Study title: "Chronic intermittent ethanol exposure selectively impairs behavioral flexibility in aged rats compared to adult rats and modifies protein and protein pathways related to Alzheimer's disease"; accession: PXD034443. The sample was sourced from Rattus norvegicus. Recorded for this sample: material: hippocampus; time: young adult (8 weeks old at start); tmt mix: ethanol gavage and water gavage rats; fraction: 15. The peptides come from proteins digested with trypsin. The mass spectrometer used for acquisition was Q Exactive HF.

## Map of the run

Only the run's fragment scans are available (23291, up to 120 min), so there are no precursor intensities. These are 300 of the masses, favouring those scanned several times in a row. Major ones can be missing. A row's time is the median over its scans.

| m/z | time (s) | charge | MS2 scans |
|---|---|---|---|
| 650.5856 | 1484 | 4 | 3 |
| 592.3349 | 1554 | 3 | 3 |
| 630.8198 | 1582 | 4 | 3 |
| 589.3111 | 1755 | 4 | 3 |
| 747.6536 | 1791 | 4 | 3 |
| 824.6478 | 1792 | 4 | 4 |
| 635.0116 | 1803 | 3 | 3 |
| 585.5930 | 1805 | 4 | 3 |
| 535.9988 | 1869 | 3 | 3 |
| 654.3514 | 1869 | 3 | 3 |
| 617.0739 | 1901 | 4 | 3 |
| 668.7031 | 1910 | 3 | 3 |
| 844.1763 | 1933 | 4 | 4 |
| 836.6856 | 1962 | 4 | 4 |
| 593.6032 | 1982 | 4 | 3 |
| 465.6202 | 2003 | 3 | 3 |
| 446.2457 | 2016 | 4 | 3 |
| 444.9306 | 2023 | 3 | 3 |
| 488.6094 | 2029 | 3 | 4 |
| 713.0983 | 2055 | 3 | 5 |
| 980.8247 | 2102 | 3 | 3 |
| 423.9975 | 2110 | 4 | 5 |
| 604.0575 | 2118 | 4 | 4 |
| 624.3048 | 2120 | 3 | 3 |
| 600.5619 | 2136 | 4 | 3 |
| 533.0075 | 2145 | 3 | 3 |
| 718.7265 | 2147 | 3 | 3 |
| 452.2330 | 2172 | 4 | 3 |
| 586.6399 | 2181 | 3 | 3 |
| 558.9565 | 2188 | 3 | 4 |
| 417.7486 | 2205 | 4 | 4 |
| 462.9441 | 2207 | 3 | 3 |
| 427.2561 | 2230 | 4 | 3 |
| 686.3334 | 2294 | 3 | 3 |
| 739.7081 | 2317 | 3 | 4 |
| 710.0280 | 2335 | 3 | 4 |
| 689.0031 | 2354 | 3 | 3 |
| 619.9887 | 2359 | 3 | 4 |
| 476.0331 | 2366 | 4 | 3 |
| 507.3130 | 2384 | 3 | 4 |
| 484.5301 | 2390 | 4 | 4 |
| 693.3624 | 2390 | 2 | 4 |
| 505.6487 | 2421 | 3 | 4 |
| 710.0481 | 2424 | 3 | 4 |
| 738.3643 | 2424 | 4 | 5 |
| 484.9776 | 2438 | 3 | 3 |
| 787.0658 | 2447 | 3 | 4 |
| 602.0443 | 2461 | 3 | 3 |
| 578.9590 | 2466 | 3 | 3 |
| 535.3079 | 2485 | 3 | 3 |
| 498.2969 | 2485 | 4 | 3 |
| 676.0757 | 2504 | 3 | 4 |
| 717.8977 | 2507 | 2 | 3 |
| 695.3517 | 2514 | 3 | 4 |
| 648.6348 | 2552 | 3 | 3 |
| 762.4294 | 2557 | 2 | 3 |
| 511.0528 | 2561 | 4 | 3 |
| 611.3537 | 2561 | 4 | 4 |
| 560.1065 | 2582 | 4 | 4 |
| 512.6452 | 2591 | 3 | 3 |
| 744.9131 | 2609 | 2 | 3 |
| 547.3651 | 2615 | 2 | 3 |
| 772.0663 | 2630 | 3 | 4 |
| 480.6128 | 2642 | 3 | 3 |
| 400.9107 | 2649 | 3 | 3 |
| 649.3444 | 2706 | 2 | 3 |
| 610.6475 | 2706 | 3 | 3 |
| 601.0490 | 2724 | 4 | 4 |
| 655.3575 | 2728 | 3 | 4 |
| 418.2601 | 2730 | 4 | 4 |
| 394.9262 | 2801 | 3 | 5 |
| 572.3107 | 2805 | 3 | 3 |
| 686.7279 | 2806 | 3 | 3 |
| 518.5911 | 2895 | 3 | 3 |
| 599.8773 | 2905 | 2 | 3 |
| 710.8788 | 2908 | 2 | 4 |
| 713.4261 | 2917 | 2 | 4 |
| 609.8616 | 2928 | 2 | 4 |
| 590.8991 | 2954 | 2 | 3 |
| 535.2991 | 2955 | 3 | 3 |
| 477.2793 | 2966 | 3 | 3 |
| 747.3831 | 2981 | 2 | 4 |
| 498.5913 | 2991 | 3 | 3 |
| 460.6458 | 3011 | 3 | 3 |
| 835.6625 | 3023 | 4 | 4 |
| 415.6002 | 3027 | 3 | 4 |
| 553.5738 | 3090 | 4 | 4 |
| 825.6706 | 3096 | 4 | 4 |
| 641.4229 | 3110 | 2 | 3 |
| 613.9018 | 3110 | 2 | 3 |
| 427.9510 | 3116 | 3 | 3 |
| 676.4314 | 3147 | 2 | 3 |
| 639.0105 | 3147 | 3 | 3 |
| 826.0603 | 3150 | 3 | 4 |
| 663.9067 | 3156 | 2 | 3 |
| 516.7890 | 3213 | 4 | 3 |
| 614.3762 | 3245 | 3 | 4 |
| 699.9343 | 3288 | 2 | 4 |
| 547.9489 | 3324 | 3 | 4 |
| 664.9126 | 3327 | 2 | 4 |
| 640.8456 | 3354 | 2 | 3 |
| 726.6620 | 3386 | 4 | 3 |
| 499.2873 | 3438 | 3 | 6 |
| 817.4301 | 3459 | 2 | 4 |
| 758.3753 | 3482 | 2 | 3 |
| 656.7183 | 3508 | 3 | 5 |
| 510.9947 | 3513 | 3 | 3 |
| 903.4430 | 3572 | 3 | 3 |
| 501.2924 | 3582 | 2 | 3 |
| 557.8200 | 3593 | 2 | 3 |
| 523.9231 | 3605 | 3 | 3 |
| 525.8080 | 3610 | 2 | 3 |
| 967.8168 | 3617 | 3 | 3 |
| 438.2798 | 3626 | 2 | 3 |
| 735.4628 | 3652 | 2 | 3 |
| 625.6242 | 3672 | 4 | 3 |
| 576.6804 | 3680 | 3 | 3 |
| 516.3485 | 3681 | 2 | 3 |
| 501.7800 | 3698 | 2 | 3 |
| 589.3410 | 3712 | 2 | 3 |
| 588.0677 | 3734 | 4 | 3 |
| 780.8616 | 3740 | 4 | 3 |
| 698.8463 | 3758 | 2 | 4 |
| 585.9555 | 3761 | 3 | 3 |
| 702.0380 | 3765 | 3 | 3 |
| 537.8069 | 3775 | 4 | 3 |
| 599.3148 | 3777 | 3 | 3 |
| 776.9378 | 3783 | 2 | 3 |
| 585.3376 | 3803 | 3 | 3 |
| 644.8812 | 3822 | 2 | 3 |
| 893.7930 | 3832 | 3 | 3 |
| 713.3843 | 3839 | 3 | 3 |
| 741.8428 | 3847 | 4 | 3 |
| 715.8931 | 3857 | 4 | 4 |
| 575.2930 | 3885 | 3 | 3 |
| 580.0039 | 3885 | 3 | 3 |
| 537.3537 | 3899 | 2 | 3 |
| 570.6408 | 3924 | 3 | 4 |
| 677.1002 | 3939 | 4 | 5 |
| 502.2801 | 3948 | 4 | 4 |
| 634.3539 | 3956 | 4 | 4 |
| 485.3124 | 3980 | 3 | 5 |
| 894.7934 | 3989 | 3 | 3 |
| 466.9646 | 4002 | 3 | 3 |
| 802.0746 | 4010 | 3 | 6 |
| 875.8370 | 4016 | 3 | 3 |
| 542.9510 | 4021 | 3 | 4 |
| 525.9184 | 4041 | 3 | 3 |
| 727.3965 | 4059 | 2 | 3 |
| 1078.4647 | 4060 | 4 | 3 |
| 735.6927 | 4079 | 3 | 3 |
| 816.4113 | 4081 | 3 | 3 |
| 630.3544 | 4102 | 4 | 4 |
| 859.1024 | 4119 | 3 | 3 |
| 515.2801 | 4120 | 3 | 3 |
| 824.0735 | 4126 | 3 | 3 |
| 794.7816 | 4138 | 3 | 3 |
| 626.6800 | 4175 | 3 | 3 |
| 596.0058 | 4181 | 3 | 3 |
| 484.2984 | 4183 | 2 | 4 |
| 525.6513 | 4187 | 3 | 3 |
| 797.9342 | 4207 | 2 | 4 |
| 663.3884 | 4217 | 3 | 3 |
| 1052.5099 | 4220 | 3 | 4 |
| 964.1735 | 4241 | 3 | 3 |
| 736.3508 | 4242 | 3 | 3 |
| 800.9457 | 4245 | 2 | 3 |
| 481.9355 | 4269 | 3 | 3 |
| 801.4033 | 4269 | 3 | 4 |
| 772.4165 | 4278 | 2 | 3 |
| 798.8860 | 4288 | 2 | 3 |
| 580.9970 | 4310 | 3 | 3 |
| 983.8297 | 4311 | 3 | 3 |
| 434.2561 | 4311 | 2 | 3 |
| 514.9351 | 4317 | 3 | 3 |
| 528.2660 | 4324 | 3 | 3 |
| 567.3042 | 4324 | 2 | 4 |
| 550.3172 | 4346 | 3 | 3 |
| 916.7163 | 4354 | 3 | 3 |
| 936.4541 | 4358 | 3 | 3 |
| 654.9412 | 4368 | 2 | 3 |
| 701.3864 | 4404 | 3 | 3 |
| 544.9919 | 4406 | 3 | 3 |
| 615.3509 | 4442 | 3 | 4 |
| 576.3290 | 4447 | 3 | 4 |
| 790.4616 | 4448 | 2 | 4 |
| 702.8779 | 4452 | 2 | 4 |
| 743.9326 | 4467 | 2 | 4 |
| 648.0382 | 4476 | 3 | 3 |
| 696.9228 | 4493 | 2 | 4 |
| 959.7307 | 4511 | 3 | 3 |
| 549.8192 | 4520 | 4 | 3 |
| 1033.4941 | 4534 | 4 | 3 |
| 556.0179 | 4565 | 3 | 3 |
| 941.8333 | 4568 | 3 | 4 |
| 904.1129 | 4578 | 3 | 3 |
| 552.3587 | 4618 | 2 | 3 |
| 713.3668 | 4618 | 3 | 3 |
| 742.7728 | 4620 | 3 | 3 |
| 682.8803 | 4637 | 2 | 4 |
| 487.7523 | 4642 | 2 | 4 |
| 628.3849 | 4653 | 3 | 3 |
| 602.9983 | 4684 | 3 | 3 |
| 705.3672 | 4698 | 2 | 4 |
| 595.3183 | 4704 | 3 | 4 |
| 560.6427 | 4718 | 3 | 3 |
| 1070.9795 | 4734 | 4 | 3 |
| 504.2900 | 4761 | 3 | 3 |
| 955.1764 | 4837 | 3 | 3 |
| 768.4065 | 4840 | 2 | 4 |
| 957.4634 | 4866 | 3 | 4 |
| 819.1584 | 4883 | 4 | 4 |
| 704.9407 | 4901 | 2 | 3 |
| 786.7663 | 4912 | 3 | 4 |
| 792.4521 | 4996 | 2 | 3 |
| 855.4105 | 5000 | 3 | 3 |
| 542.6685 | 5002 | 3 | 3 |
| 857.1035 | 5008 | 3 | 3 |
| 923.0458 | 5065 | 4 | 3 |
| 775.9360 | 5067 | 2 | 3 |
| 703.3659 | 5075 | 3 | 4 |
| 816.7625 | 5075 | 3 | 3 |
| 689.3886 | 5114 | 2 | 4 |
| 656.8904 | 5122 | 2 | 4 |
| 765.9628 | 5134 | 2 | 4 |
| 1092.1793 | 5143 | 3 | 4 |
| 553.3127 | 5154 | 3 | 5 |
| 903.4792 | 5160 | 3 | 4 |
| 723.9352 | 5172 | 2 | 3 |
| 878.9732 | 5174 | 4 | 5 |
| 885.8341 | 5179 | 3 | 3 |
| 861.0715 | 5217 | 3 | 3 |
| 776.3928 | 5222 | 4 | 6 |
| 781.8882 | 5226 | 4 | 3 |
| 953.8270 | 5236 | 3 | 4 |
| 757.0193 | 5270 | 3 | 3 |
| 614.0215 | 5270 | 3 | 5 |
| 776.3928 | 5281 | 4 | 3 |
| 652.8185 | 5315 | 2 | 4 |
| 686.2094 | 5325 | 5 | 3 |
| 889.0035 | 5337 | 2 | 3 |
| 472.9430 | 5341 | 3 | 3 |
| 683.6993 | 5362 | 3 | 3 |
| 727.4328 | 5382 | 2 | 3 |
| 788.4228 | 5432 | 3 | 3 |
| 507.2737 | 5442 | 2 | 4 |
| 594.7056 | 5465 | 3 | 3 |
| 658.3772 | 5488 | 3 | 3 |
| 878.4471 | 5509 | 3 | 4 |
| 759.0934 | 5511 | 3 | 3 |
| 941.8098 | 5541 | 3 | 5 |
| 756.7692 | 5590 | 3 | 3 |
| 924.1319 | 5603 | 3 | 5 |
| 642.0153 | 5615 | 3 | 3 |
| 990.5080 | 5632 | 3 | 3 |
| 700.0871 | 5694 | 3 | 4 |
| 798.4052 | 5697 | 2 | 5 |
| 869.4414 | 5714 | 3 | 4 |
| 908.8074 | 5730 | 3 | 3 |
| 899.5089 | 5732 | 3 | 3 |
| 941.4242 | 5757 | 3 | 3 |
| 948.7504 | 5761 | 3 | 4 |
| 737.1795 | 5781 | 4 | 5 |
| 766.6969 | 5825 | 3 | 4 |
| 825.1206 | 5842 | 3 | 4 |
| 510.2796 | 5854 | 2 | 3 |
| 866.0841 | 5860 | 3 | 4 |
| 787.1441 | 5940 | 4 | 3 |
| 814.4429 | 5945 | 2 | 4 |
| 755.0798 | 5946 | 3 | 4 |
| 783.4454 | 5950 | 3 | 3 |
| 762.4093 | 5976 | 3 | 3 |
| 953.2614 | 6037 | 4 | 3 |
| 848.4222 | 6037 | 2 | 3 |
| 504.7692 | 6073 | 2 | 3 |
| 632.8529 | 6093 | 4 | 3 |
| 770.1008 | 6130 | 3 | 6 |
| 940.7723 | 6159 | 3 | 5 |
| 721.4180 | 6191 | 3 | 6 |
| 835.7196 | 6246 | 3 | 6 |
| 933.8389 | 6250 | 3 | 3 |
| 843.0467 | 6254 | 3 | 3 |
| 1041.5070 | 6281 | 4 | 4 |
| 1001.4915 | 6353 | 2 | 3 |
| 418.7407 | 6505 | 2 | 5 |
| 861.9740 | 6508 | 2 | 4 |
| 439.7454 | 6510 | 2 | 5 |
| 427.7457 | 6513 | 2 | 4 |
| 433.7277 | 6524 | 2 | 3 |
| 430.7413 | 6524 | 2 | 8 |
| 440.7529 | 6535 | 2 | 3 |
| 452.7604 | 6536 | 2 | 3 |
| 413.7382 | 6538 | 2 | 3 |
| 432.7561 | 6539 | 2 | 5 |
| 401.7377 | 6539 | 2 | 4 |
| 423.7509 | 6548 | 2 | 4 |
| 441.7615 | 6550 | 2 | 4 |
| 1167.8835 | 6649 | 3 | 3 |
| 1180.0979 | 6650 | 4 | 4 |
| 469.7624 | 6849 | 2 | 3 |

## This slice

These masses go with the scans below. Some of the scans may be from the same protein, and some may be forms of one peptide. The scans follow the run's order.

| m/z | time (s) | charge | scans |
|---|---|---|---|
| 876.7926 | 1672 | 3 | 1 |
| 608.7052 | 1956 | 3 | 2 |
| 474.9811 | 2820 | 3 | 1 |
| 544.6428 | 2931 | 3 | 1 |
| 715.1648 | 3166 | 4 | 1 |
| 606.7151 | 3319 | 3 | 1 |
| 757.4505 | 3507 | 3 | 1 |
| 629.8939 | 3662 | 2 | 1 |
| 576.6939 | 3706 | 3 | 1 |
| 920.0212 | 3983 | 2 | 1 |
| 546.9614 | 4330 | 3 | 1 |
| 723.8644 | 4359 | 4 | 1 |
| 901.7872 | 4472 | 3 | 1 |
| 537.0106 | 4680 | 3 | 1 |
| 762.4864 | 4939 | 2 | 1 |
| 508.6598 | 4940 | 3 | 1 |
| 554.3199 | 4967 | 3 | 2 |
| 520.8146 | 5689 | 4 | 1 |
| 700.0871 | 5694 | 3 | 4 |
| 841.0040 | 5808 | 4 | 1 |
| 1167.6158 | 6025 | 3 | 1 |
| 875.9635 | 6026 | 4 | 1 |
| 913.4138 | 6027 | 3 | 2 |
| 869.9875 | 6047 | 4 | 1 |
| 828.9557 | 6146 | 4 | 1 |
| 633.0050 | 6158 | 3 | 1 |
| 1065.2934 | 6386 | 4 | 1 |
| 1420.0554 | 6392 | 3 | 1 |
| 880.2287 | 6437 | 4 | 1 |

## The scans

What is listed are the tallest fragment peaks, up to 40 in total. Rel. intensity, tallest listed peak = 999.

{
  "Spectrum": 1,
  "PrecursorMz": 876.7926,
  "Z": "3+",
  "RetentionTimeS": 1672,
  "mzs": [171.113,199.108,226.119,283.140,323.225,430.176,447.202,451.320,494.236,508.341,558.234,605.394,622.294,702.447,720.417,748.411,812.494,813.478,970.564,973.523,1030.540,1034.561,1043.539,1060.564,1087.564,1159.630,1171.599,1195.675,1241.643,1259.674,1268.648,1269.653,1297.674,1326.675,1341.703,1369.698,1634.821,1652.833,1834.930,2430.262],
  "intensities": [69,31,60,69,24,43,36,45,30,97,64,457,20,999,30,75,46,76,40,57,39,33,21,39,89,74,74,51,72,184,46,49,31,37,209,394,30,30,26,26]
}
Fragment matches:
  451.320 y1
  508.341 y2
  605.394 y3
  702.447 y4
  1034.561 y7
  1259.674 y9
  2430.262 y21
  199.108 b2
  748.411 b7
  973.523 b9
  1030.540 b10
  1087.564 b11
  1241.643 b13
  1369.698 b14
  813.478 y5-NH3
  970.564 y7-CH4SO
  1195.675 y9-CH4SO
  171.113 a2
  720.417 a7
  1341.703 a14
  226.119 internal-PQ
  283.140 internal-PQG
  430.176 internal-PQGM(+15.99)
  494.236 internal-PQGGPG
  558.234 internal-PQGM(+15.99)Q
Rank 1: TPPQRPAPQGGPGQPQGM(+15.99)QPPGK(+304.21) - 98%

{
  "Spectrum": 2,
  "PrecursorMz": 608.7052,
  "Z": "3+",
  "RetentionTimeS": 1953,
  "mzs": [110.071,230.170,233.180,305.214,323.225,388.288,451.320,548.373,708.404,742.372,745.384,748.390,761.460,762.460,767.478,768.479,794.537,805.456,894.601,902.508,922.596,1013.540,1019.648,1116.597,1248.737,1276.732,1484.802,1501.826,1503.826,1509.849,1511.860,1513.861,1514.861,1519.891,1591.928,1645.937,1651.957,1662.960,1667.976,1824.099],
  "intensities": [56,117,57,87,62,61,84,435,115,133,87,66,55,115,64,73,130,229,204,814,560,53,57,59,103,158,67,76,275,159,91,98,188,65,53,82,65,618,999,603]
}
Fragment matches:
  451.320 y1
  548.373 y2
  708.404 y3
  805.456 y4
  902.508 y5
  794.537 b2
  922.596 b3
  1019.648 b4
  1276.732 b6
  1013.540 y6-NH3
  894.601 a3
  1248.737 a6
  1824.099 prec
  305.214 intact tag
Rank 1: (+304.21)-GK(+304.21)QPPC(+57.02)PK(+304.21) - 99%

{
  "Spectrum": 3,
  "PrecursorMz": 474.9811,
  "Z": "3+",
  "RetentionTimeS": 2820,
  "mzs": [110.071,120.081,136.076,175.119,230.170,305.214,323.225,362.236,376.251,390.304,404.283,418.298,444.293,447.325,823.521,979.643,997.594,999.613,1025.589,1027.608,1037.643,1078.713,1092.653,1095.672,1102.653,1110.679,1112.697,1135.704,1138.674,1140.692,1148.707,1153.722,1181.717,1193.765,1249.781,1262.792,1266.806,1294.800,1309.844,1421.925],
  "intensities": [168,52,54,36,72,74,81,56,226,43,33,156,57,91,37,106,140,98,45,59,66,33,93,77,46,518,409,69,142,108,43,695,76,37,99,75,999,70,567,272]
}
Fragment matches:
  444.293 y4
  418.298 b1
  979.643 b3
  1078.713 b4
  390.304 a1
  305.214 intact tag
Rank 1: (+304.21)-LK(+304.21)EVGRI - 75%; (+304.21)-LEK(+304.21)VAVR - 15%

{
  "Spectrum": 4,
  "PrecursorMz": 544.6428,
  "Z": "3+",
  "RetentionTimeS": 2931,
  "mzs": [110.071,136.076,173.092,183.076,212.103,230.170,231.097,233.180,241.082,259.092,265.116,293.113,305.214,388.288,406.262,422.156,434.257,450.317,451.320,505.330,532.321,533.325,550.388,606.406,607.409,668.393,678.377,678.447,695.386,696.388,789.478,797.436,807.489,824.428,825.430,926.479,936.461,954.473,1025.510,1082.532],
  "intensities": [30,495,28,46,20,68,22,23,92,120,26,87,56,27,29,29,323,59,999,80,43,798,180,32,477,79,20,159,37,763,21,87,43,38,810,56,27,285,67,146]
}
Fragment matches:
  451.320 y1
  550.388 y2
  607.409 y3
  678.447 y4
  807.489 y5
  434.257 b1
  533.325 b2
  696.388 b3
  825.430 b4
  954.473 b5
  1025.510 b6
  1082.532 b7
  789.478 y5-H2O
  678.377 b3-H2O
  936.461 b5-H2O
  406.262 a1
  505.330 a2
  668.393 a3
  797.436 a4
  926.479 a5
  231.097 internal-EE-CO
  241.082 internal-EE-H2O
  259.092 internal-EE
  265.116 internal-YE-CO
  293.113 internal-YE
  422.156 internal-YEE
  136.076 imm. Y
  305.214 intact tag
Rank 1: (+304.21)-EVYEEAGVK(+304.21) - 99%

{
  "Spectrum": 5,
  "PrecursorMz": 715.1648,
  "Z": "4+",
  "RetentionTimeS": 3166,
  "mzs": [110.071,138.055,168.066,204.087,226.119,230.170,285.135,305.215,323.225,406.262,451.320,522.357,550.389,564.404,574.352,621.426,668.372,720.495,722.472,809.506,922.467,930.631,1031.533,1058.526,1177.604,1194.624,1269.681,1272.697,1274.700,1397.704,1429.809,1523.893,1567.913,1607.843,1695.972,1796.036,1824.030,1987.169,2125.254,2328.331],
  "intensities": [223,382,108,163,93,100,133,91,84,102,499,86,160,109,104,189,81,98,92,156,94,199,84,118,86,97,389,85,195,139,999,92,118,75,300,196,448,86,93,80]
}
Fragment matches:
  451.320 y1
  564.404 y2
  722.472 y4
  809.506 y5
  406.262 b1
  574.352 b3
  1567.913 b12
  1695.972 b13
  1824.030 b14
  1796.036 a14
  305.215 intact tag
Rank 1: (+304.21)-TPALSPQRPLTTQQPQSGTLK(+304.21) - 90%

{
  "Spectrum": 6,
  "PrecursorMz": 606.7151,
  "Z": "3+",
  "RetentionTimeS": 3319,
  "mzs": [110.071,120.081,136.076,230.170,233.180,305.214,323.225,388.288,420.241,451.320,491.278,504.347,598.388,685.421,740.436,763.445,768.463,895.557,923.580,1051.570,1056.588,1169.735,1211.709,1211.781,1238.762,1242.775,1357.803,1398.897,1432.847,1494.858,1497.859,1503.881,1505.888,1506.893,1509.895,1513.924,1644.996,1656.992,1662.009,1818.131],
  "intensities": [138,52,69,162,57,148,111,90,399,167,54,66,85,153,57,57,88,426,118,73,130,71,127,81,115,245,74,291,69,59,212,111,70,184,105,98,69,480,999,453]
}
Fragment matches:
  451.320 y1
  598.388 y2
  685.421 y3
  895.557 y5
  1398.897 y7
  420.241 b1
  491.278 b2
  923.580 b3
  1818.131 prec
  120.081 imm. F
  305.214 intact tag
Rank 1: (+304.21)-N(+0.98)AK(+304.21)PLSFK(+304.21) - 99%

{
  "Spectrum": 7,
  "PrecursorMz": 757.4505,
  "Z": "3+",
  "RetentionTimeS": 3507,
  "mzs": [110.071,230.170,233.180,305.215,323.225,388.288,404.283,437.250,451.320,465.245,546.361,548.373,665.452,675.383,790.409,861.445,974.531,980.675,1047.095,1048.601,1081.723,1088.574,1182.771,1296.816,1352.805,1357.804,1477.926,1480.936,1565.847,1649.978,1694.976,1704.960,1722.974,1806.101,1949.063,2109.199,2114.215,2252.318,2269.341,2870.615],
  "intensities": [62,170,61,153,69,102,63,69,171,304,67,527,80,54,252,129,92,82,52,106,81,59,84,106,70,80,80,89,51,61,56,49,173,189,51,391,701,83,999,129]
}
Fragment matches:
  451.320 y1
  548.373 y2
  980.675 y3
  1081.723 y4
  1182.771 y5
  1296.816 y6
  1480.936 y8
  1806.101 y11
  465.245 b1
  675.383 b3
  790.409 b4
  861.445 b5
  974.531 b6
  1088.574 b7
  1722.974 b10
  1704.960 b10-H2O
  437.250 a1
  1694.976 a10
  305.215 intact tag
Rank 1: (+304.21)-C(+57.02)PLDALNTTK(+304.21)PK(+304.21) - 99%

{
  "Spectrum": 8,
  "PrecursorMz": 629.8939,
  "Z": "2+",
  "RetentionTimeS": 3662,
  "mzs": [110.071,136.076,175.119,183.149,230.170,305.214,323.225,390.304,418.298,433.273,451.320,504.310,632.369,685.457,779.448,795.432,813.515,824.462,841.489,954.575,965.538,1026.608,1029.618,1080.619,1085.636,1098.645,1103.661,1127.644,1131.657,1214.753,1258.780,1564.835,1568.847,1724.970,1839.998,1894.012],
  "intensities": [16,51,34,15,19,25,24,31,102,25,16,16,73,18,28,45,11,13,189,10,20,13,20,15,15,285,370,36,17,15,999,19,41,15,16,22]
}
Fragment matches:
  175.119 y1
  841.489 y8
  418.298 b1
  685.457 b4
  813.515 b5
  824.462 y8-NH3
  390.304 a1
  1258.780 prec
  305.214 intact tag
Rank 1: (+304.21)-LPGLQATVR - 90%

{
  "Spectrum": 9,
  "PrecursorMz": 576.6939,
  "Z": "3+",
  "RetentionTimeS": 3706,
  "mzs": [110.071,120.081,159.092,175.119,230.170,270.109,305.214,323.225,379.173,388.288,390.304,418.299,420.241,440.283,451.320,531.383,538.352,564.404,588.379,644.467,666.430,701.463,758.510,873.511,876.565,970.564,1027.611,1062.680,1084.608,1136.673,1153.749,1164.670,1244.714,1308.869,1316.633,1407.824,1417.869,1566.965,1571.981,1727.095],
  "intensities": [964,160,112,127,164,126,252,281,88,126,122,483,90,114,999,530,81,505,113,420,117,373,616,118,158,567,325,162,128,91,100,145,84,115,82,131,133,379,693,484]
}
Fragment matches:
  451.320 y1
  564.404 y2
  701.463 y3
  873.511 y5
  970.564 y6
  1084.608 y7
  418.299 b1
  531.383 b2
  644.467 b3
  758.510 b4
  1027.611 b7
  1164.670 b8
  390.304 a1
  1136.673 a8
  270.109 internal-PGN(+0.98)
  110.071 imm. H
  305.214 intact tag
Rank 1: (+304.21)-ILINPGN(+0.98)HLK(+304.21) - 98%

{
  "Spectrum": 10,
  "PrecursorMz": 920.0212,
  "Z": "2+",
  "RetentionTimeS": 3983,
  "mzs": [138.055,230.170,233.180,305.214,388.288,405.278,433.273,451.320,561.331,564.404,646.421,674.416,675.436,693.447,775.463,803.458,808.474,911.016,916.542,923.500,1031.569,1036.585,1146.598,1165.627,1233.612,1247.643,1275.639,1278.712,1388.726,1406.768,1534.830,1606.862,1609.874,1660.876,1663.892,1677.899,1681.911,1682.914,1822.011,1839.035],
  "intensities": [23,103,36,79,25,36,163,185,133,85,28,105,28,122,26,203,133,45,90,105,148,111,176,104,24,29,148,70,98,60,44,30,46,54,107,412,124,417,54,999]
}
Fragment matches:
  451.320 y1
  564.404 y2
  693.447 y3
  808.474 y4
  923.500 y5
  1036.585 y6
  1165.627 y7
  1278.712 y8
  1406.768 y9
  433.273 b1
  561.331 b2
  674.416 b3
  803.458 b4
  916.542 b5
  1031.569 b6
  1146.598 b7
  1275.639 b8
  1388.726 b9
  675.436 y3-H2O
  405.278 a1
  646.421 a3
  775.463 a4
  1247.643 a8
  911.016 prec-H2O 2+
  1839.035 prec
  305.214 intact tag
Rank 1: (+304.21)-QQLELDDELK(+304.21) - 99%

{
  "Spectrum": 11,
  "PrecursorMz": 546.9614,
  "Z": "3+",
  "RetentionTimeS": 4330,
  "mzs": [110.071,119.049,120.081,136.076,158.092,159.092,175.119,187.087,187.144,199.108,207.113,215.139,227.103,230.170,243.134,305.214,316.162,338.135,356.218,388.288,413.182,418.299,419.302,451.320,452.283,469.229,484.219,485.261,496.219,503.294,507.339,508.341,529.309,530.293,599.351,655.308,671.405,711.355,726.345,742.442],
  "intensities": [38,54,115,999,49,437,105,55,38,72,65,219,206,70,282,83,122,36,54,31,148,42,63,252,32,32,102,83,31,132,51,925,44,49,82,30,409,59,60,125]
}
Fragment matches:
  451.320 y1
  508.341 y2
  671.405 y3
  742.442 y4
  243.134 b2
  356.218 b3
  485.261 b4
  711.355 b6
  215.139 a2
  199.108 internal-EP-CO
  227.103 internal-EP
  413.182 internal-PEW
  469.229 internal-EIEP
  484.219 internal-PEWA
  136.076 imm. Y
  159.092 imm. W
  305.214 intact tag
Rank 1: LEIEPEWAYGK(+304.21) - 99%

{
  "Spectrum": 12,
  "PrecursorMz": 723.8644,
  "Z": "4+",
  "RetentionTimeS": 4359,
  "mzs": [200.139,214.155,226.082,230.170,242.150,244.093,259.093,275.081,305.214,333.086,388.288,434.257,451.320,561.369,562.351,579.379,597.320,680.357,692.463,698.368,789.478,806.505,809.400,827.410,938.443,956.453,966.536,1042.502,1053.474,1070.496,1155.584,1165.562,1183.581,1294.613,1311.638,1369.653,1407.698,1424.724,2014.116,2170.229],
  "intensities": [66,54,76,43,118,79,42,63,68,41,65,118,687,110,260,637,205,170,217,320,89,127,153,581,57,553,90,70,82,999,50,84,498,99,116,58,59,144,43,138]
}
Fragment matches:
  451.320 y1
  579.379 y2
  692.463 y3
  806.505 y4
  966.536 y5
  1369.653 y9
  434.257 b1
  597.320 b2
  698.368 b3
  827.410 b4
  956.453 b5
  1070.496 b6
  1183.581 b7
  1311.638 b8
  1424.724 b9
  561.369 y2-H2O
  562.351 y2-NH3
  789.478 y4-NH3
  680.357 b3-H2O
  809.400 b4-H2O
  938.443 b5-H2O
  1053.474 b6-NH3
  1165.562 b7-H2O
  1294.613 b8-NH3
  1407.698 b9-NH3
  1042.502 a6
  1155.584 a7
  214.155 internal-IQ-CO
  226.082 internal-EN-H2O
  242.150 internal-IQ
  244.093 internal-EN
  259.093 internal-EE
  275.081 internal-C(+57.02)N
  333.086 internal-DGC(+57.02)
  305.214 intact tag
Rank 1: (+304.21)-EYTEENIQLVADGC(+57.02)C(+57.02)NLQK(+304.21) - 99%

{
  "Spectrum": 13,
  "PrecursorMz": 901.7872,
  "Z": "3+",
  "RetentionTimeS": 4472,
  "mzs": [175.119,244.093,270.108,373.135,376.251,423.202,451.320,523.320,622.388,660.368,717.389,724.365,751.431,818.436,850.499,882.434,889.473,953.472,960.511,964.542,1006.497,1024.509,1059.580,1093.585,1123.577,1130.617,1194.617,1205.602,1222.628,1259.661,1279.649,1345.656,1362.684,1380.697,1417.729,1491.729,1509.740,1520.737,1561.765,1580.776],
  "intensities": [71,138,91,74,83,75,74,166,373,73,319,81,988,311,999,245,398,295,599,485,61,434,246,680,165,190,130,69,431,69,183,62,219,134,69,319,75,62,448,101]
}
Fragment matches:
  175.119 y1
  423.202 y3
  724.365 y6
  882.434 y8
  953.472 y9
  1024.509 y10
  1123.577 y11
  1194.617 y12
  376.251 b1
  523.320 b2
  622.388 b3
  751.431 b4
  850.499 b5
  964.542 b6
  1093.585 b7
  1222.628 b8
  1279.649 b9
  1380.697 b10
  1509.740 b11
  1580.776 b12
  660.368 y6-CH4SO
  717.389 y7-CH4SO
  818.436 y8-CH4SO
  889.473 y9-CH4SO
  960.511 y10-CH4SO
  1006.497 y10-H2O
  1059.580 y11-CH4SO
  1130.617 y12-CH4SO
  1259.661 y13-CH4SO
  1417.729 y15-CH4SO
  1205.602 b8-NH3
  1362.684 b10-H2O
  1491.729 b11-H2O
  244.093 internal-NE
  373.135 internal-NEE
Rank 1: (+304.21)-AFVEVNEEGTEAVAATGSTITM(+15.99)R - 99%

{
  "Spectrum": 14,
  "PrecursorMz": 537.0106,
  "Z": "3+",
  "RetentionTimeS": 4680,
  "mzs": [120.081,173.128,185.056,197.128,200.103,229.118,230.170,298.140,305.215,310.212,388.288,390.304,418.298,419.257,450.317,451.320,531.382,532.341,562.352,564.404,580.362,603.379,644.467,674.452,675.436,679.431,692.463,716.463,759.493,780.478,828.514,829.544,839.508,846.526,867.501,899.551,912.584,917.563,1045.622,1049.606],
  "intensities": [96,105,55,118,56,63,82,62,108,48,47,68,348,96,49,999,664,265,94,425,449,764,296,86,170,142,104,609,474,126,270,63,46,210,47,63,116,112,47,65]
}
Fragment matches:
  451.320 y1
  564.404 y2
  692.463 y3
  418.298 b1
  531.382 b2
  644.467 b3
  759.493 b4
  846.526 b5
  917.563 b6
  1045.622 b7
  674.452 y3-H2O
  675.436 y3-NH3
  828.514 b5-H2O
  899.551 b6-H2O
  390.304 a1
  200.103 internal-AQ
  229.118 internal-LD
  305.215 intact tag
Rank 1: (+304.21)-ILLDSAQLK(+304.21) - 99%

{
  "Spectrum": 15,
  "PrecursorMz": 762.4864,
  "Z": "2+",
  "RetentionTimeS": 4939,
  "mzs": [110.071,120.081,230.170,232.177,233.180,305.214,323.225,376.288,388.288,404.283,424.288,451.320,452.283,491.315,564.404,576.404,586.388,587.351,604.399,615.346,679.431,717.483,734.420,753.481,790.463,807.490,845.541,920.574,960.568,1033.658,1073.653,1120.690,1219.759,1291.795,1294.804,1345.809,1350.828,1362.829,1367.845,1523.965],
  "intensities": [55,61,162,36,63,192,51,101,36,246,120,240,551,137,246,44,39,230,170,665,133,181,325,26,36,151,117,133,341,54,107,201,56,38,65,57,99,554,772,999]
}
Fragment matches:
  451.320 y1
  564.404 y2
  679.431 y3
  807.490 y4
  920.574 y5
  1033.658 y6
  1120.690 y7
  404.283 b1
  491.315 b2
  604.399 b3
  717.483 b4
  845.541 b5
  960.568 b6
  1073.653 b7
  790.463 y4-NH3
  586.388 b3-H2O
  376.288 a1
  576.404 a3
  753.481 prec-H2O 2+
  1523.965 prec
  305.214 intact tag
Rank 1: (+304.21)-VSLLQDLK(+304.21) - 99%

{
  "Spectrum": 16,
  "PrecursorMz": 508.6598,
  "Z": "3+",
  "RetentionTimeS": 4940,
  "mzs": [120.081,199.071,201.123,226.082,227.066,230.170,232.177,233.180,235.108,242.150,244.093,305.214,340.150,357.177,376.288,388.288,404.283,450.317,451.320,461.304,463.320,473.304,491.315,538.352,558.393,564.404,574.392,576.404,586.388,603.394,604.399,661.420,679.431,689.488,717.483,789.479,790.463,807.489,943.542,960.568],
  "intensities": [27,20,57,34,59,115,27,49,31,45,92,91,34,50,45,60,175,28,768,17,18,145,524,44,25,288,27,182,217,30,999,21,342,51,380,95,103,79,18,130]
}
Same neutral mass as scan 15, in a different charge state and at about the same time. Recurring here: scan 15's b2, b3, b4, b6, y1, y2, y3 and y4.
Fragment matches:
  451.320 y1
  564.404 y2
  679.431 y3
  807.489 y4
  404.283 b1
  491.315 b2
  604.399 b3
  717.483 b4
  960.568 b6
  661.420 y3-H2O
  789.479 y4-H2O
  790.463 y4-NH3
  473.304 b2-H2O
  586.388 b3-H2O
  943.542 b6-NH3
  376.288 a1
  463.320 a2
  576.404 a3
  689.488 a4
  201.123 internal-SL
  242.150 internal-LQ
  244.093 internal-QD
  357.177 internal-LQD
  305.214 intact tag
Rank 1: (+304.21)-VSLLQDLK(+304.21) - 99%

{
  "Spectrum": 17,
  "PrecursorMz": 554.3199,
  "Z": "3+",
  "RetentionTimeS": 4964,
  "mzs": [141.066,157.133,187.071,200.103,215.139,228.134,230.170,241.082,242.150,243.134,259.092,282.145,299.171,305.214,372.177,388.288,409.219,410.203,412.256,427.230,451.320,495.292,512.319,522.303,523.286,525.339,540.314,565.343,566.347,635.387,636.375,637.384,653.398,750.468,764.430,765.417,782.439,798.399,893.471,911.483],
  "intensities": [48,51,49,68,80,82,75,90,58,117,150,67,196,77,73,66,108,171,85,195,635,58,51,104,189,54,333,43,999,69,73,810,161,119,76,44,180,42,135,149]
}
Fragment matches:
  451.320 y1
  566.347 y2
  637.384 y3
  750.468 y4
  200.103 b2
  299.171 b3
  427.230 b4
  540.314 b5
  653.398 b6
  782.439 b7
  911.483 b8
  282.145 b3-NH3
  409.219 b4-H2O
  410.203 b4-NH3
  522.303 b5-H2O
  523.286 b5-NH3
  635.387 b6-H2O
  636.375 b6-NH3
  764.430 b7-H2O
  765.417 b7-NH3
  893.471 b8-H2O
  512.319 a5
  187.071 internal-AD
  215.139 internal-LE-CO
  228.134 internal-VQ
  241.082 internal-EE-H2O
  242.150 internal-QI
  243.134 internal-LE
  259.092 internal-EE
  372.177 internal-LEE
  412.256 internal-AVQI
  305.214 intact tag
Rank 1: QAVQILEELADK(+304.21) - 99%

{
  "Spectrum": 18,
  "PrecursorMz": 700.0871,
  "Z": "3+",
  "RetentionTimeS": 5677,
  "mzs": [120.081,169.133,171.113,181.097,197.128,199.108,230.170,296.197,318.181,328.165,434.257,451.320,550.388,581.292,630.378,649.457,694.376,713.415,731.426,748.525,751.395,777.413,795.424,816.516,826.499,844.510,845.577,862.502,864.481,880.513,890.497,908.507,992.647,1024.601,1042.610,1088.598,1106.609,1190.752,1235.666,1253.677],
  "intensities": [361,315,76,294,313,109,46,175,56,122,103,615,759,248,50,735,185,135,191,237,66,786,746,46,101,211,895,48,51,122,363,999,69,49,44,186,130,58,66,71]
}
Fragment matches:
  451.320 y1
  550.388 y2
  649.457 y3
  748.525 y4
  845.577 y5
  992.647 y6
  1190.752 y8
  434.257 b1
  581.292 b2
  694.376 b3
  795.424 b4
  908.507 b5
  1106.609 b7
  1253.677 b8
  630.378 b3-CH4SO
  731.426 b4-CH4SO
  777.413 b4-H2O
  844.510 b5-CH4SO
  890.497 b5-H2O
  1042.610 b7-CH4SO
  1088.598 b7-H2O
  1235.666 b8-H2O
  880.513 a5
  169.133 internal-PV-CO
  171.113 internal-PT-CO
  181.097 internal-PT-H2O
  197.128 internal-PV
  199.108 internal-PT
  296.197 internal-PVV
  120.081 imm. F
Rank 1: (+304.21)-EM(+15.99)LTLPTFPVVVK(+304.21) - 99%

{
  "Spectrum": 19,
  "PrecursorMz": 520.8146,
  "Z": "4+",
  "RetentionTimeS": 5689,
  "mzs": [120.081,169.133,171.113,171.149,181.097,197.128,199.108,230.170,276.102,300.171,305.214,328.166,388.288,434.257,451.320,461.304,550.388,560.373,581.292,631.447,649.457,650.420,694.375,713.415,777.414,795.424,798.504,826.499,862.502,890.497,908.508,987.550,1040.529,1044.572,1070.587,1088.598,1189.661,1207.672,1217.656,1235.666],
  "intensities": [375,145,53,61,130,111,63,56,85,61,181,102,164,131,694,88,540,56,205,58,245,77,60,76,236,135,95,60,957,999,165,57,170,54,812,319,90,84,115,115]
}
Fragment matches: none made
Rank 1: not identified

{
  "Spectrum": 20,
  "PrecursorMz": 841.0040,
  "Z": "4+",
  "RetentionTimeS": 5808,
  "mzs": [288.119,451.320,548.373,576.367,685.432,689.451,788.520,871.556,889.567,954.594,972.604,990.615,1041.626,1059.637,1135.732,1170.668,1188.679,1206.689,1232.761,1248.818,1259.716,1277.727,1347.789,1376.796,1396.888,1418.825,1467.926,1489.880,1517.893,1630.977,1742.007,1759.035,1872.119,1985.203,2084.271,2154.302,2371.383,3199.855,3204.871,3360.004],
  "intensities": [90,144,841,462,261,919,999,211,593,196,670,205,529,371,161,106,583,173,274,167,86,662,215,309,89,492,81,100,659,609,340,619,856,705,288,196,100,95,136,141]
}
Fragment matches:
  451.320 y1
  548.373 y2
  685.432 y3
  1232.761 y5
  1347.789 y6
  1418.825 y7
  1517.893 y8
  1630.977 y9
  1759.035 y10
  1872.119 y11
  1985.203 y12
  2084.271 y13
  2371.383 y16
  576.367 b3
  689.451 b4
  788.520 b5
  889.567 b6
  990.615 b7
  1206.689 b9
  1277.727 b10
  1376.796 b11
  1489.880 b12
  1742.007 y10-NH3
  871.556 b6-H2O
  972.604 b7-H2O
  1059.637 b8-H2O
  1188.679 b9-H2O
  1259.716 b10-H2O
  288.119 internal-SEA
Rank 1: (+304.21)-TGIIVTTSEAVLLQLVADK(+304.21)DHPK(+304.21) - 99%

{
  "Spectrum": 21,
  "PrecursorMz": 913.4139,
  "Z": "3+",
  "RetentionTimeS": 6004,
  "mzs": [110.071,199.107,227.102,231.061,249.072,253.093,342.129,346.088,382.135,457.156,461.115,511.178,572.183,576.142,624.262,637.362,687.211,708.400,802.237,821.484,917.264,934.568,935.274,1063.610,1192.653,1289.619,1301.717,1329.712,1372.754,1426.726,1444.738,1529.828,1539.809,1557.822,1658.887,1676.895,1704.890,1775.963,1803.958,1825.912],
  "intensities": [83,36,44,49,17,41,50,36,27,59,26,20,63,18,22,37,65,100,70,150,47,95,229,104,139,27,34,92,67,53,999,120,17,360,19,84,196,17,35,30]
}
Fragment matches:
  249.072 y2
  935.274 y8
  637.362 b3
  708.400 b4
  821.484 b5
  934.568 b6
  1063.610 b7
  1192.653 b8
  1329.712 b9
  1444.738 b10
  1557.822 b11
  1704.890 b12
  1803.958 b13
  231.061 y2-H2O
  346.088 y3-H2O
  461.115 y4-H2O
  576.142 y5-H2O
  917.264 y8-H2O
  1426.726 b10-H2O
  1539.809 b11-H2O
  1301.717 a9
  1529.828 a11
  1676.895 a12
  1775.963 a13
  199.107 internal-PE-CO
  227.102 internal-PE
  253.093 internal-HD
  342.129 internal-PED
  382.135 internal-EHD
  457.156 internal-PEDD
  511.178 internal-EEHD
  572.183 internal-PEDDD
  687.211 internal-PEDDDD
  110.071 imm. H
Rank 1: (+304.21)-NFAALLEEHDIFVPEDDDDDD - 99%

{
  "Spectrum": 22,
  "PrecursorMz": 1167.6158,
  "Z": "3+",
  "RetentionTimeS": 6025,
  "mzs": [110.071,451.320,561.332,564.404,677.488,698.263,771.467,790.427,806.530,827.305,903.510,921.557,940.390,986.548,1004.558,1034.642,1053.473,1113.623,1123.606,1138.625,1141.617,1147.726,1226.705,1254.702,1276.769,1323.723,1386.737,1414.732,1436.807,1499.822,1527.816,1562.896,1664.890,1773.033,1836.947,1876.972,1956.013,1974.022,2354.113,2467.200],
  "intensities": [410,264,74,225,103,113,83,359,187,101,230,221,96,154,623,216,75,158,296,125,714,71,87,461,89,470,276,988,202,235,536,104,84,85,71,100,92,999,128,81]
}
Fragment matches:
  451.320 y1
  564.404 y2
  677.488 y3
  806.530 y4
  921.557 y5
  1034.642 y6
  1147.726 y7
  1276.769 y8
  1664.890 y12
  1876.972 y14
  1974.022 y15
  790.427 b5
  903.510 b6
  1004.558 b7
  1141.617 b8
  1254.702 b9
  1414.732 b10
  1527.816 b11
  1836.947 b14
  2354.113 b19
  2467.200 b20
  1956.013 y15-H2O
  986.548 b7-H2O
  1123.606 b8-H2O
  1113.623 a8
  1226.705 a9
  1386.737 a10
  1499.822 a11
  110.071 imm. H
Rank 1: (+304.21)-EAGLDITHIC(+57.02)LPPDSGEDEIIDEILK(+304.21) - 99%

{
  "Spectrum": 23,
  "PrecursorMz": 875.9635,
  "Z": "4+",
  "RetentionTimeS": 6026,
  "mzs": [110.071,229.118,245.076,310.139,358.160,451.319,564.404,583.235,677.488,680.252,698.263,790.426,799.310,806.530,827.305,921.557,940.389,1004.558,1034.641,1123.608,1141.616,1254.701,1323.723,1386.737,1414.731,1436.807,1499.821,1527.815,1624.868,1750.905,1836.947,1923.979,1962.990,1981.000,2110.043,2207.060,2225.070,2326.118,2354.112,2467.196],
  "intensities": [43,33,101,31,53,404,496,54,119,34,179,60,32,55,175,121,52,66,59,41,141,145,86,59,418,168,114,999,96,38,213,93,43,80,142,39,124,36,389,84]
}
The same neutral mass as scan 22, at another charge and at about the same time. Shared peaks include that scan's b19, b20, y1, y2, y3, y4, y5 and y6.
Fragment matches:
  451.319 y1
  564.404 y2
  677.488 y3
  806.530 y4
  921.557 y5
  1034.641 y6
  790.426 b5
  1004.558 b7
  1141.616 b8
  1254.701 b9
  1414.731 b10
  1527.815 b11
  1624.868 b12
  1836.947 b14
  1923.979 b15
  1981.000 b16
  2110.043 b17
  2225.070 b18
  2354.112 b19
  2467.196 b20
  1123.608 b8-H2O
  1962.990 b16-H2O
  2207.060 b18-H2O
  1386.737 a10
  1499.821 a11
  2326.118 a19
  229.118 internal-LD
  245.076 internal-ED
  310.139 internal-PPD
  358.160 internal-DEI
  583.235 internal-PPDSGE
  110.071 imm. H
Rank 1: (+304.21)-EAGLDITHIC(+57.02)LPPDSGEDEIIDEILK(+304.21) - 99%

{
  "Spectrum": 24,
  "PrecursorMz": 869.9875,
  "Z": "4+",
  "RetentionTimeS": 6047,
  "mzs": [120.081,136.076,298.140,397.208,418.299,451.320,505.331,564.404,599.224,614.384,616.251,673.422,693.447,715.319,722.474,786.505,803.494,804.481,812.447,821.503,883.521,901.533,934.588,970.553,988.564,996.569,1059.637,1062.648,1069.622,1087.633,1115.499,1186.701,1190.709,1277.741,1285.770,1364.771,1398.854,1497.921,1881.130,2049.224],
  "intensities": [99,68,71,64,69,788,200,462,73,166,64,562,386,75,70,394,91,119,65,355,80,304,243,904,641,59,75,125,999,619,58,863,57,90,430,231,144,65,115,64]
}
Fragment matches:
  451.320 y1
  564.404 y2
  693.447 y3
  821.503 y4
  934.588 y5
  1062.648 y6
  1190.709 y7
  1277.741 y8
  1364.771 y9
  418.299 b1
  505.331 b2
  673.422 b4
  786.505 b5
  901.533 b6
  988.564 b7
  1087.633 b8
  1186.701 b9
  1285.770 b10
  1398.854 b11
  1497.921 b12
  803.494 y4-H2O
  804.481 y4-NH3
  883.521 b6-H2O
  970.553 b7-H2O
  1069.622 b8-H2O
  1059.637 a8
  397.208 internal-PALD
Rank 1: (+304.21)-LSPALDSVVVIVC(+57.02)GGNNISSQQLQELK(+304.21) - 99%

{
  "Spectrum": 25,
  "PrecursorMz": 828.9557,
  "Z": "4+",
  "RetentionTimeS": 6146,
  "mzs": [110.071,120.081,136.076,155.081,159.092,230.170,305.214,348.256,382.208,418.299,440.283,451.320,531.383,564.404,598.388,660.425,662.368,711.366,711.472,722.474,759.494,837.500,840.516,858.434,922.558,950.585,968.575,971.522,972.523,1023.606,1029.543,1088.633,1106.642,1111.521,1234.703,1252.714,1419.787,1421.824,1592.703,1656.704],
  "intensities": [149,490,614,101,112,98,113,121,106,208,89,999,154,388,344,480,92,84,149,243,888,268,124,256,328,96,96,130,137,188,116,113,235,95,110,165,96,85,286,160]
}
Fragment matches:
  451.320 y1
  564.404 y2
  722.474 y4
  837.500 y5
  950.585 y6
  418.299 b1
  531.383 b2
  660.425 b3
  759.494 b4
  922.558 b5
  1023.606 b6
  1252.714 b8
  1106.642 b7-H2O
  1234.703 b8-H2O
  155.081 internal-PG
  382.208 internal-QPGV
  120.081 imm. F
  136.076 imm. Y
  305.214 intact tag
Rank 1: (+304.21)-ILEVYTTQPGVQFYTGNFLDGTLK(+304.21) - 99%

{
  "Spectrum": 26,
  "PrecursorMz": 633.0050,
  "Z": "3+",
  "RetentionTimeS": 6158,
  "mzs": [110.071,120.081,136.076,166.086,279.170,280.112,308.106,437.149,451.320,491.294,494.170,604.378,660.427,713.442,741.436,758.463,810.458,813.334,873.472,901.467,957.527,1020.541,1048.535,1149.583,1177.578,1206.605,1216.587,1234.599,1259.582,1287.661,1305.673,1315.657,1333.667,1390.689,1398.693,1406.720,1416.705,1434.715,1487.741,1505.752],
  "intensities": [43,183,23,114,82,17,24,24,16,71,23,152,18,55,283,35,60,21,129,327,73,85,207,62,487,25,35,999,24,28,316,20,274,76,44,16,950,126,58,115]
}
Fragment matches:
  166.086 y1
  279.170 y2
  1406.720 y12
  491.294 b1
  604.378 b2
  741.436 b3
  901.467 b4
  1048.535 b5
  1177.578 b6
  1234.599 b7
  1333.667 b8
  1434.715 b9
  1505.752 b10
  1216.587 b7-H2O
  1315.657 b8-H2O
  1416.705 b9-H2O
  1487.741 b10-H2O
  713.442 a3
  873.472 a4
  1020.541 a5
  1149.583 a6
  1206.605 a7
  1305.673 a8
  280.112 internal-C(+57.02)F-CO
  308.106 internal-C(+57.02)F
  437.149 internal-C(+57.02)FE
  494.170 internal-C(+57.02)FEG
  110.071 imm. H
  120.081 imm. F
Rank 1: (+304.21)-WIHC(+57.02)FEGVTAIIF - 99%

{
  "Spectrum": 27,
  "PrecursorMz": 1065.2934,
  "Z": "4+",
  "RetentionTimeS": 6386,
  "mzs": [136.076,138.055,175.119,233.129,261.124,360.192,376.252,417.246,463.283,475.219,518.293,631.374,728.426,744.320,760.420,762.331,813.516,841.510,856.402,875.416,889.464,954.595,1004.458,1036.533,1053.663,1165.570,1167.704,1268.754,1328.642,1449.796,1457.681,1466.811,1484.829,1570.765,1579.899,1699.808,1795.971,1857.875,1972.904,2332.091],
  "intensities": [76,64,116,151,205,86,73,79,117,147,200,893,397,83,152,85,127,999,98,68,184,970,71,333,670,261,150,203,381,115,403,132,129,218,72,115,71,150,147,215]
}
Fragment matches:
  175.119 y1
  417.246 y3
  518.293 y4
  760.420 y6
  889.464 y7
  1036.533 y8
  1165.570 y9
  1328.642 y10
  1457.681 y11
  1570.765 y12
  1699.808 y13
  1857.875 y15
  1972.904 y16
  2332.091 y19
  376.252 b1
  463.283 b2
  631.374 b4
  728.426 b5
  841.510 b6
  954.595 b7
  1053.663 b8
  1167.704 b9
  1268.754 b10
  1484.829 b12
  1466.811 b12-H2O
  1579.899 b13-H2O
  1795.971 b15-H2O
  813.516 a6
  233.129 internal-PY-CO
  261.124 internal-PY
  360.192 internal-PYV
  475.219 internal-PYVN(+0.98)
  136.076 imm. Y
Rank 1: (+304.21)-ASPAPIIVNTDTLDTIPYVN(+0.98)GTEIEYEFEEITLER - 90%

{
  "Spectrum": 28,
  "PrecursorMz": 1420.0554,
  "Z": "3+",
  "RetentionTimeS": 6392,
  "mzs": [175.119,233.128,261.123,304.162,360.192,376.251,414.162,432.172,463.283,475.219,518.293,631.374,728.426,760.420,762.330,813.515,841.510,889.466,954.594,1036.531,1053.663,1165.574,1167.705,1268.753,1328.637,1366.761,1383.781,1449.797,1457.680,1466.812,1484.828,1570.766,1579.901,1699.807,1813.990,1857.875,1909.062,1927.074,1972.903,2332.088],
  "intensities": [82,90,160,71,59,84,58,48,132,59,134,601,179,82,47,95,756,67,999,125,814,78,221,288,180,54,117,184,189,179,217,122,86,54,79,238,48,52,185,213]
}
Same neutral mass as scan 27, at another charge and at about the same time. Shared peaks include that scan's y9, y10, y11, y12, y13, y15, y16 and y19.
Fragment matches:
  175.119 y1
  304.162 y2
  518.293 y4
  760.420 y6
  889.466 y7
  1036.531 y8
  1165.574 y9
  1328.637 y10
  1457.680 y11
  1570.766 y12
  1699.807 y13
  1857.875 y15
  1972.903 y16
  2332.088 y19
  376.251 b1
  463.283 b2
  631.374 b4
  728.426 b5
  841.510 b6
  954.594 b7
  1053.663 b8
  1167.705 b9
  1268.753 b10
  1383.781 b11
  1484.828 b12
  1813.990 b15
  1927.074 b16
  1366.761 b11-NH3
  1466.812 b12-H2O
  1579.901 b13-H2O
  1909.062 b16-H2O
  813.515 a6
  233.128 internal-PY-CO
  261.123 internal-PY
  360.192 internal-PYV
  432.172 internal-NTDT
  475.219 internal-PYVN(+0.98)
Rank 1: (+304.21)-ASPAPIIVNTDTLDTIPYVN(+0.98)GTEIEYEFEEITLER - 90%

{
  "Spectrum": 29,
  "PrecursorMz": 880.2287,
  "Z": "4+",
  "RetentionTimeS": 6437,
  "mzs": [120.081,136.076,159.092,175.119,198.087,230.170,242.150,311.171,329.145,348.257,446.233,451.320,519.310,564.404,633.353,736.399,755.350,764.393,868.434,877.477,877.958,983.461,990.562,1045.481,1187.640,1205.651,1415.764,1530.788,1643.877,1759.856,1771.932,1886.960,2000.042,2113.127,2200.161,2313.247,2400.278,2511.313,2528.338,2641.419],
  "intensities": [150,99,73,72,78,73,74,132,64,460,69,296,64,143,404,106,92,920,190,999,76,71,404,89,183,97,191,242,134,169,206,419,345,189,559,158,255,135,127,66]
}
Fragment matches:
  175.119 y1
  755.350 y6
  868.434 y7
  983.461 y8
  1415.764 y9
  1530.788 y10
  1643.877 y11
  1771.932 y12
  1886.960 y13
  2000.042 y14
  2113.127 y15
  2200.161 y16
  2313.247 y17
  2400.278 y18
  2528.338 y19
  2641.419 y20
  519.310 b2
  633.353 b3
  764.393 b4
  877.477 b5
  990.562 b6
  1205.651 b8
  877.958 y12-NH3 2+
  2511.313 y19-NH3
  1187.640 b8-H2O
  736.399 a4
  242.150 internal-IQ
  120.081 imm. F
Rank 1: (+304.21)-VDNMIIQSISLLDQLDK(+304.21)DINTFSMR - 99%

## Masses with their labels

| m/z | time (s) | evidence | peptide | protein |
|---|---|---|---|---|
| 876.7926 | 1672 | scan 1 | TPPQRPAPQGGPGQPQGM(+15.99)QPPGK(+304.21) | Syn2 |
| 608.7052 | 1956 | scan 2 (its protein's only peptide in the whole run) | (+304.21)-GK(+304.21)QPPC(+57.02)PK(+304.21) | Zfp330 (rests on one peptide) |
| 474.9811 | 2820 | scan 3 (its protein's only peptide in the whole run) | (+304.21)-LK(+304.21)EVGRI (uncertain) | Etfb, if the peptide is right (rests on one peptide) |
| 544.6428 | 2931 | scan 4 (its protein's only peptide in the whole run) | (+304.21)-EVYEEAGVK(+304.21) | Nudt11 (rests on one peptide) |
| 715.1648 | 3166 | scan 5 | (+304.21)-TPALSPQRPLTTQQPQSGTLK(+304.21) | Syn2 |
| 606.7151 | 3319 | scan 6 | (+304.21)-N(+0.98)AK(+304.21)PLSFK(+304.21) | Fkbp3 |
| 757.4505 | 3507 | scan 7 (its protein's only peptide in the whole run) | (+304.21)-C(+57.02)PLDALNTTK(+304.21)PK(+304.21) | Prkaa2 (rests on one peptide) |
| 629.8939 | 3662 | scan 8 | (+304.21)-LPGLQATVR | Nup205 |
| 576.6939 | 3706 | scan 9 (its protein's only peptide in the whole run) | (+304.21)-ILINPGN(+0.98)HLK(+304.21) | Kcnma1 (rests on one peptide) |
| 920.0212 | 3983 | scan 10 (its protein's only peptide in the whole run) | (+304.21)-QQLELDDELK(+304.21) | Becn1 (rests on one peptide) |
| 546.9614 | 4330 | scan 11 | LEIEPEWAYGK(+304.21) | Fkbp3 |
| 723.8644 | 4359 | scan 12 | (+304.21)-EYTEENIQLVADGC(+57.02)C(+57.02)NLQK(+304.21) | Mthfd1l |
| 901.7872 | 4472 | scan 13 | (+304.21)-AFVEVNEEGTEAVAATGSTITM(+15.99)R | Serpinb6a |
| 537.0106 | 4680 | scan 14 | (+304.21)-ILLDSAQLK(+304.21) | Pikfyve |
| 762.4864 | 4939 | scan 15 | (+304.21)-VSLLQDLK(+304.21) | Pikfyve |
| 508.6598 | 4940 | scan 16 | (+304.21)-VSLLQDLK(+304.21) | Pikfyve |
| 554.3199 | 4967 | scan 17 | QAVQILEELADK(+304.21) | Sh3gl1 |
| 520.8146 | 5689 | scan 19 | unlabelled | - |
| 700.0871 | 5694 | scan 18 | (+304.21)-EM(+15.99)LTLPTFPVVVK(+304.21) | Syn2 |
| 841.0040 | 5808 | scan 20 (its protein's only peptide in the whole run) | (+304.21)-TGIIVTTSEAVLLQLVADK(+304.21)DHPK(+304.21) | Isochorismatase domain-containing protein 1 (A6IX93) (rests on one peptide) |
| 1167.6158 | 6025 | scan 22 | (+304.21)-EAGLDITHIC(+57.02)LPPDSGEDEIIDEILK(+304.21) | Mthfd1l |
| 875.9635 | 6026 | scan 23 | (+304.21)-EAGLDITHIC(+57.02)LPPDSGEDEIIDEILK(+304.21) | Mthfd1l |
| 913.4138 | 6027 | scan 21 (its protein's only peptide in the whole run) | (+304.21)-NFAALLEEHDIFVPEDDDDDD | Smdt1 (rests on one peptide) |
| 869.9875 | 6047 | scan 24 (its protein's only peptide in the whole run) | (+304.21)-LSPALDSVVVIVC(+57.02)GGNNISSQQLQELK(+304.21) | Sdsl (rests on one peptide) |
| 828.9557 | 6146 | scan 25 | (+304.21)-ILEVYTTQPGVQFYTGNFLDGTLK(+304.21) | Galm |
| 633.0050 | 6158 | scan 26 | (+304.21)-WIHC(+57.02)FEGVTAIIF | Gnai1 (or a close relative) |
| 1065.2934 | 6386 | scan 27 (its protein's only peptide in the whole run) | (+304.21)-ASPAPIIVNTDTLDTIPYVN(+0.98)GTEIEYEFEEITLER | Dlg2 (rests on one peptide) |
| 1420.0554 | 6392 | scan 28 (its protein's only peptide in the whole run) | (+304.21)-ASPAPIIVNTDTLDTIPYVN(+0.98)GTEIEYEFEEITLER | Dlg2 (rests on one peptide) |
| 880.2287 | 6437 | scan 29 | (+304.21)-VDNMIIQSISLLDQLDK(+304.21)DINTFSMR | Nop56 |

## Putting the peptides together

- Scans 1, 5 and 18: 3 peptides of Synapsin-2 (Syn2, Q63537). These scans cover residues 258-270, 422-442 and 449-471 of its 586 residues.
- Scans 6 and 11: 2 peptides of peptidylprolyl isomerase (Fkbp3, A0A8I6AGJ8). These scans cover residues 158-165 and 190-200 of its 251 residues.
- Scans 12, 22 and 23: 2 peptides of Monofunctional C1-tetrahydrofolate synthase, mitochondrial (Mthfd1l, B2GUZ3). These scans cover residues 120-145 and 764-782 of its 977 residues.
- Scans 14, 15 and 16: 2 peptides of 1-phosphatidylinositol 3-phosphate 5-kinase (Pikfyve, A0A8I5YBG1). These scans cover residues 380-388 and 1438-1445 of its 2129 residues.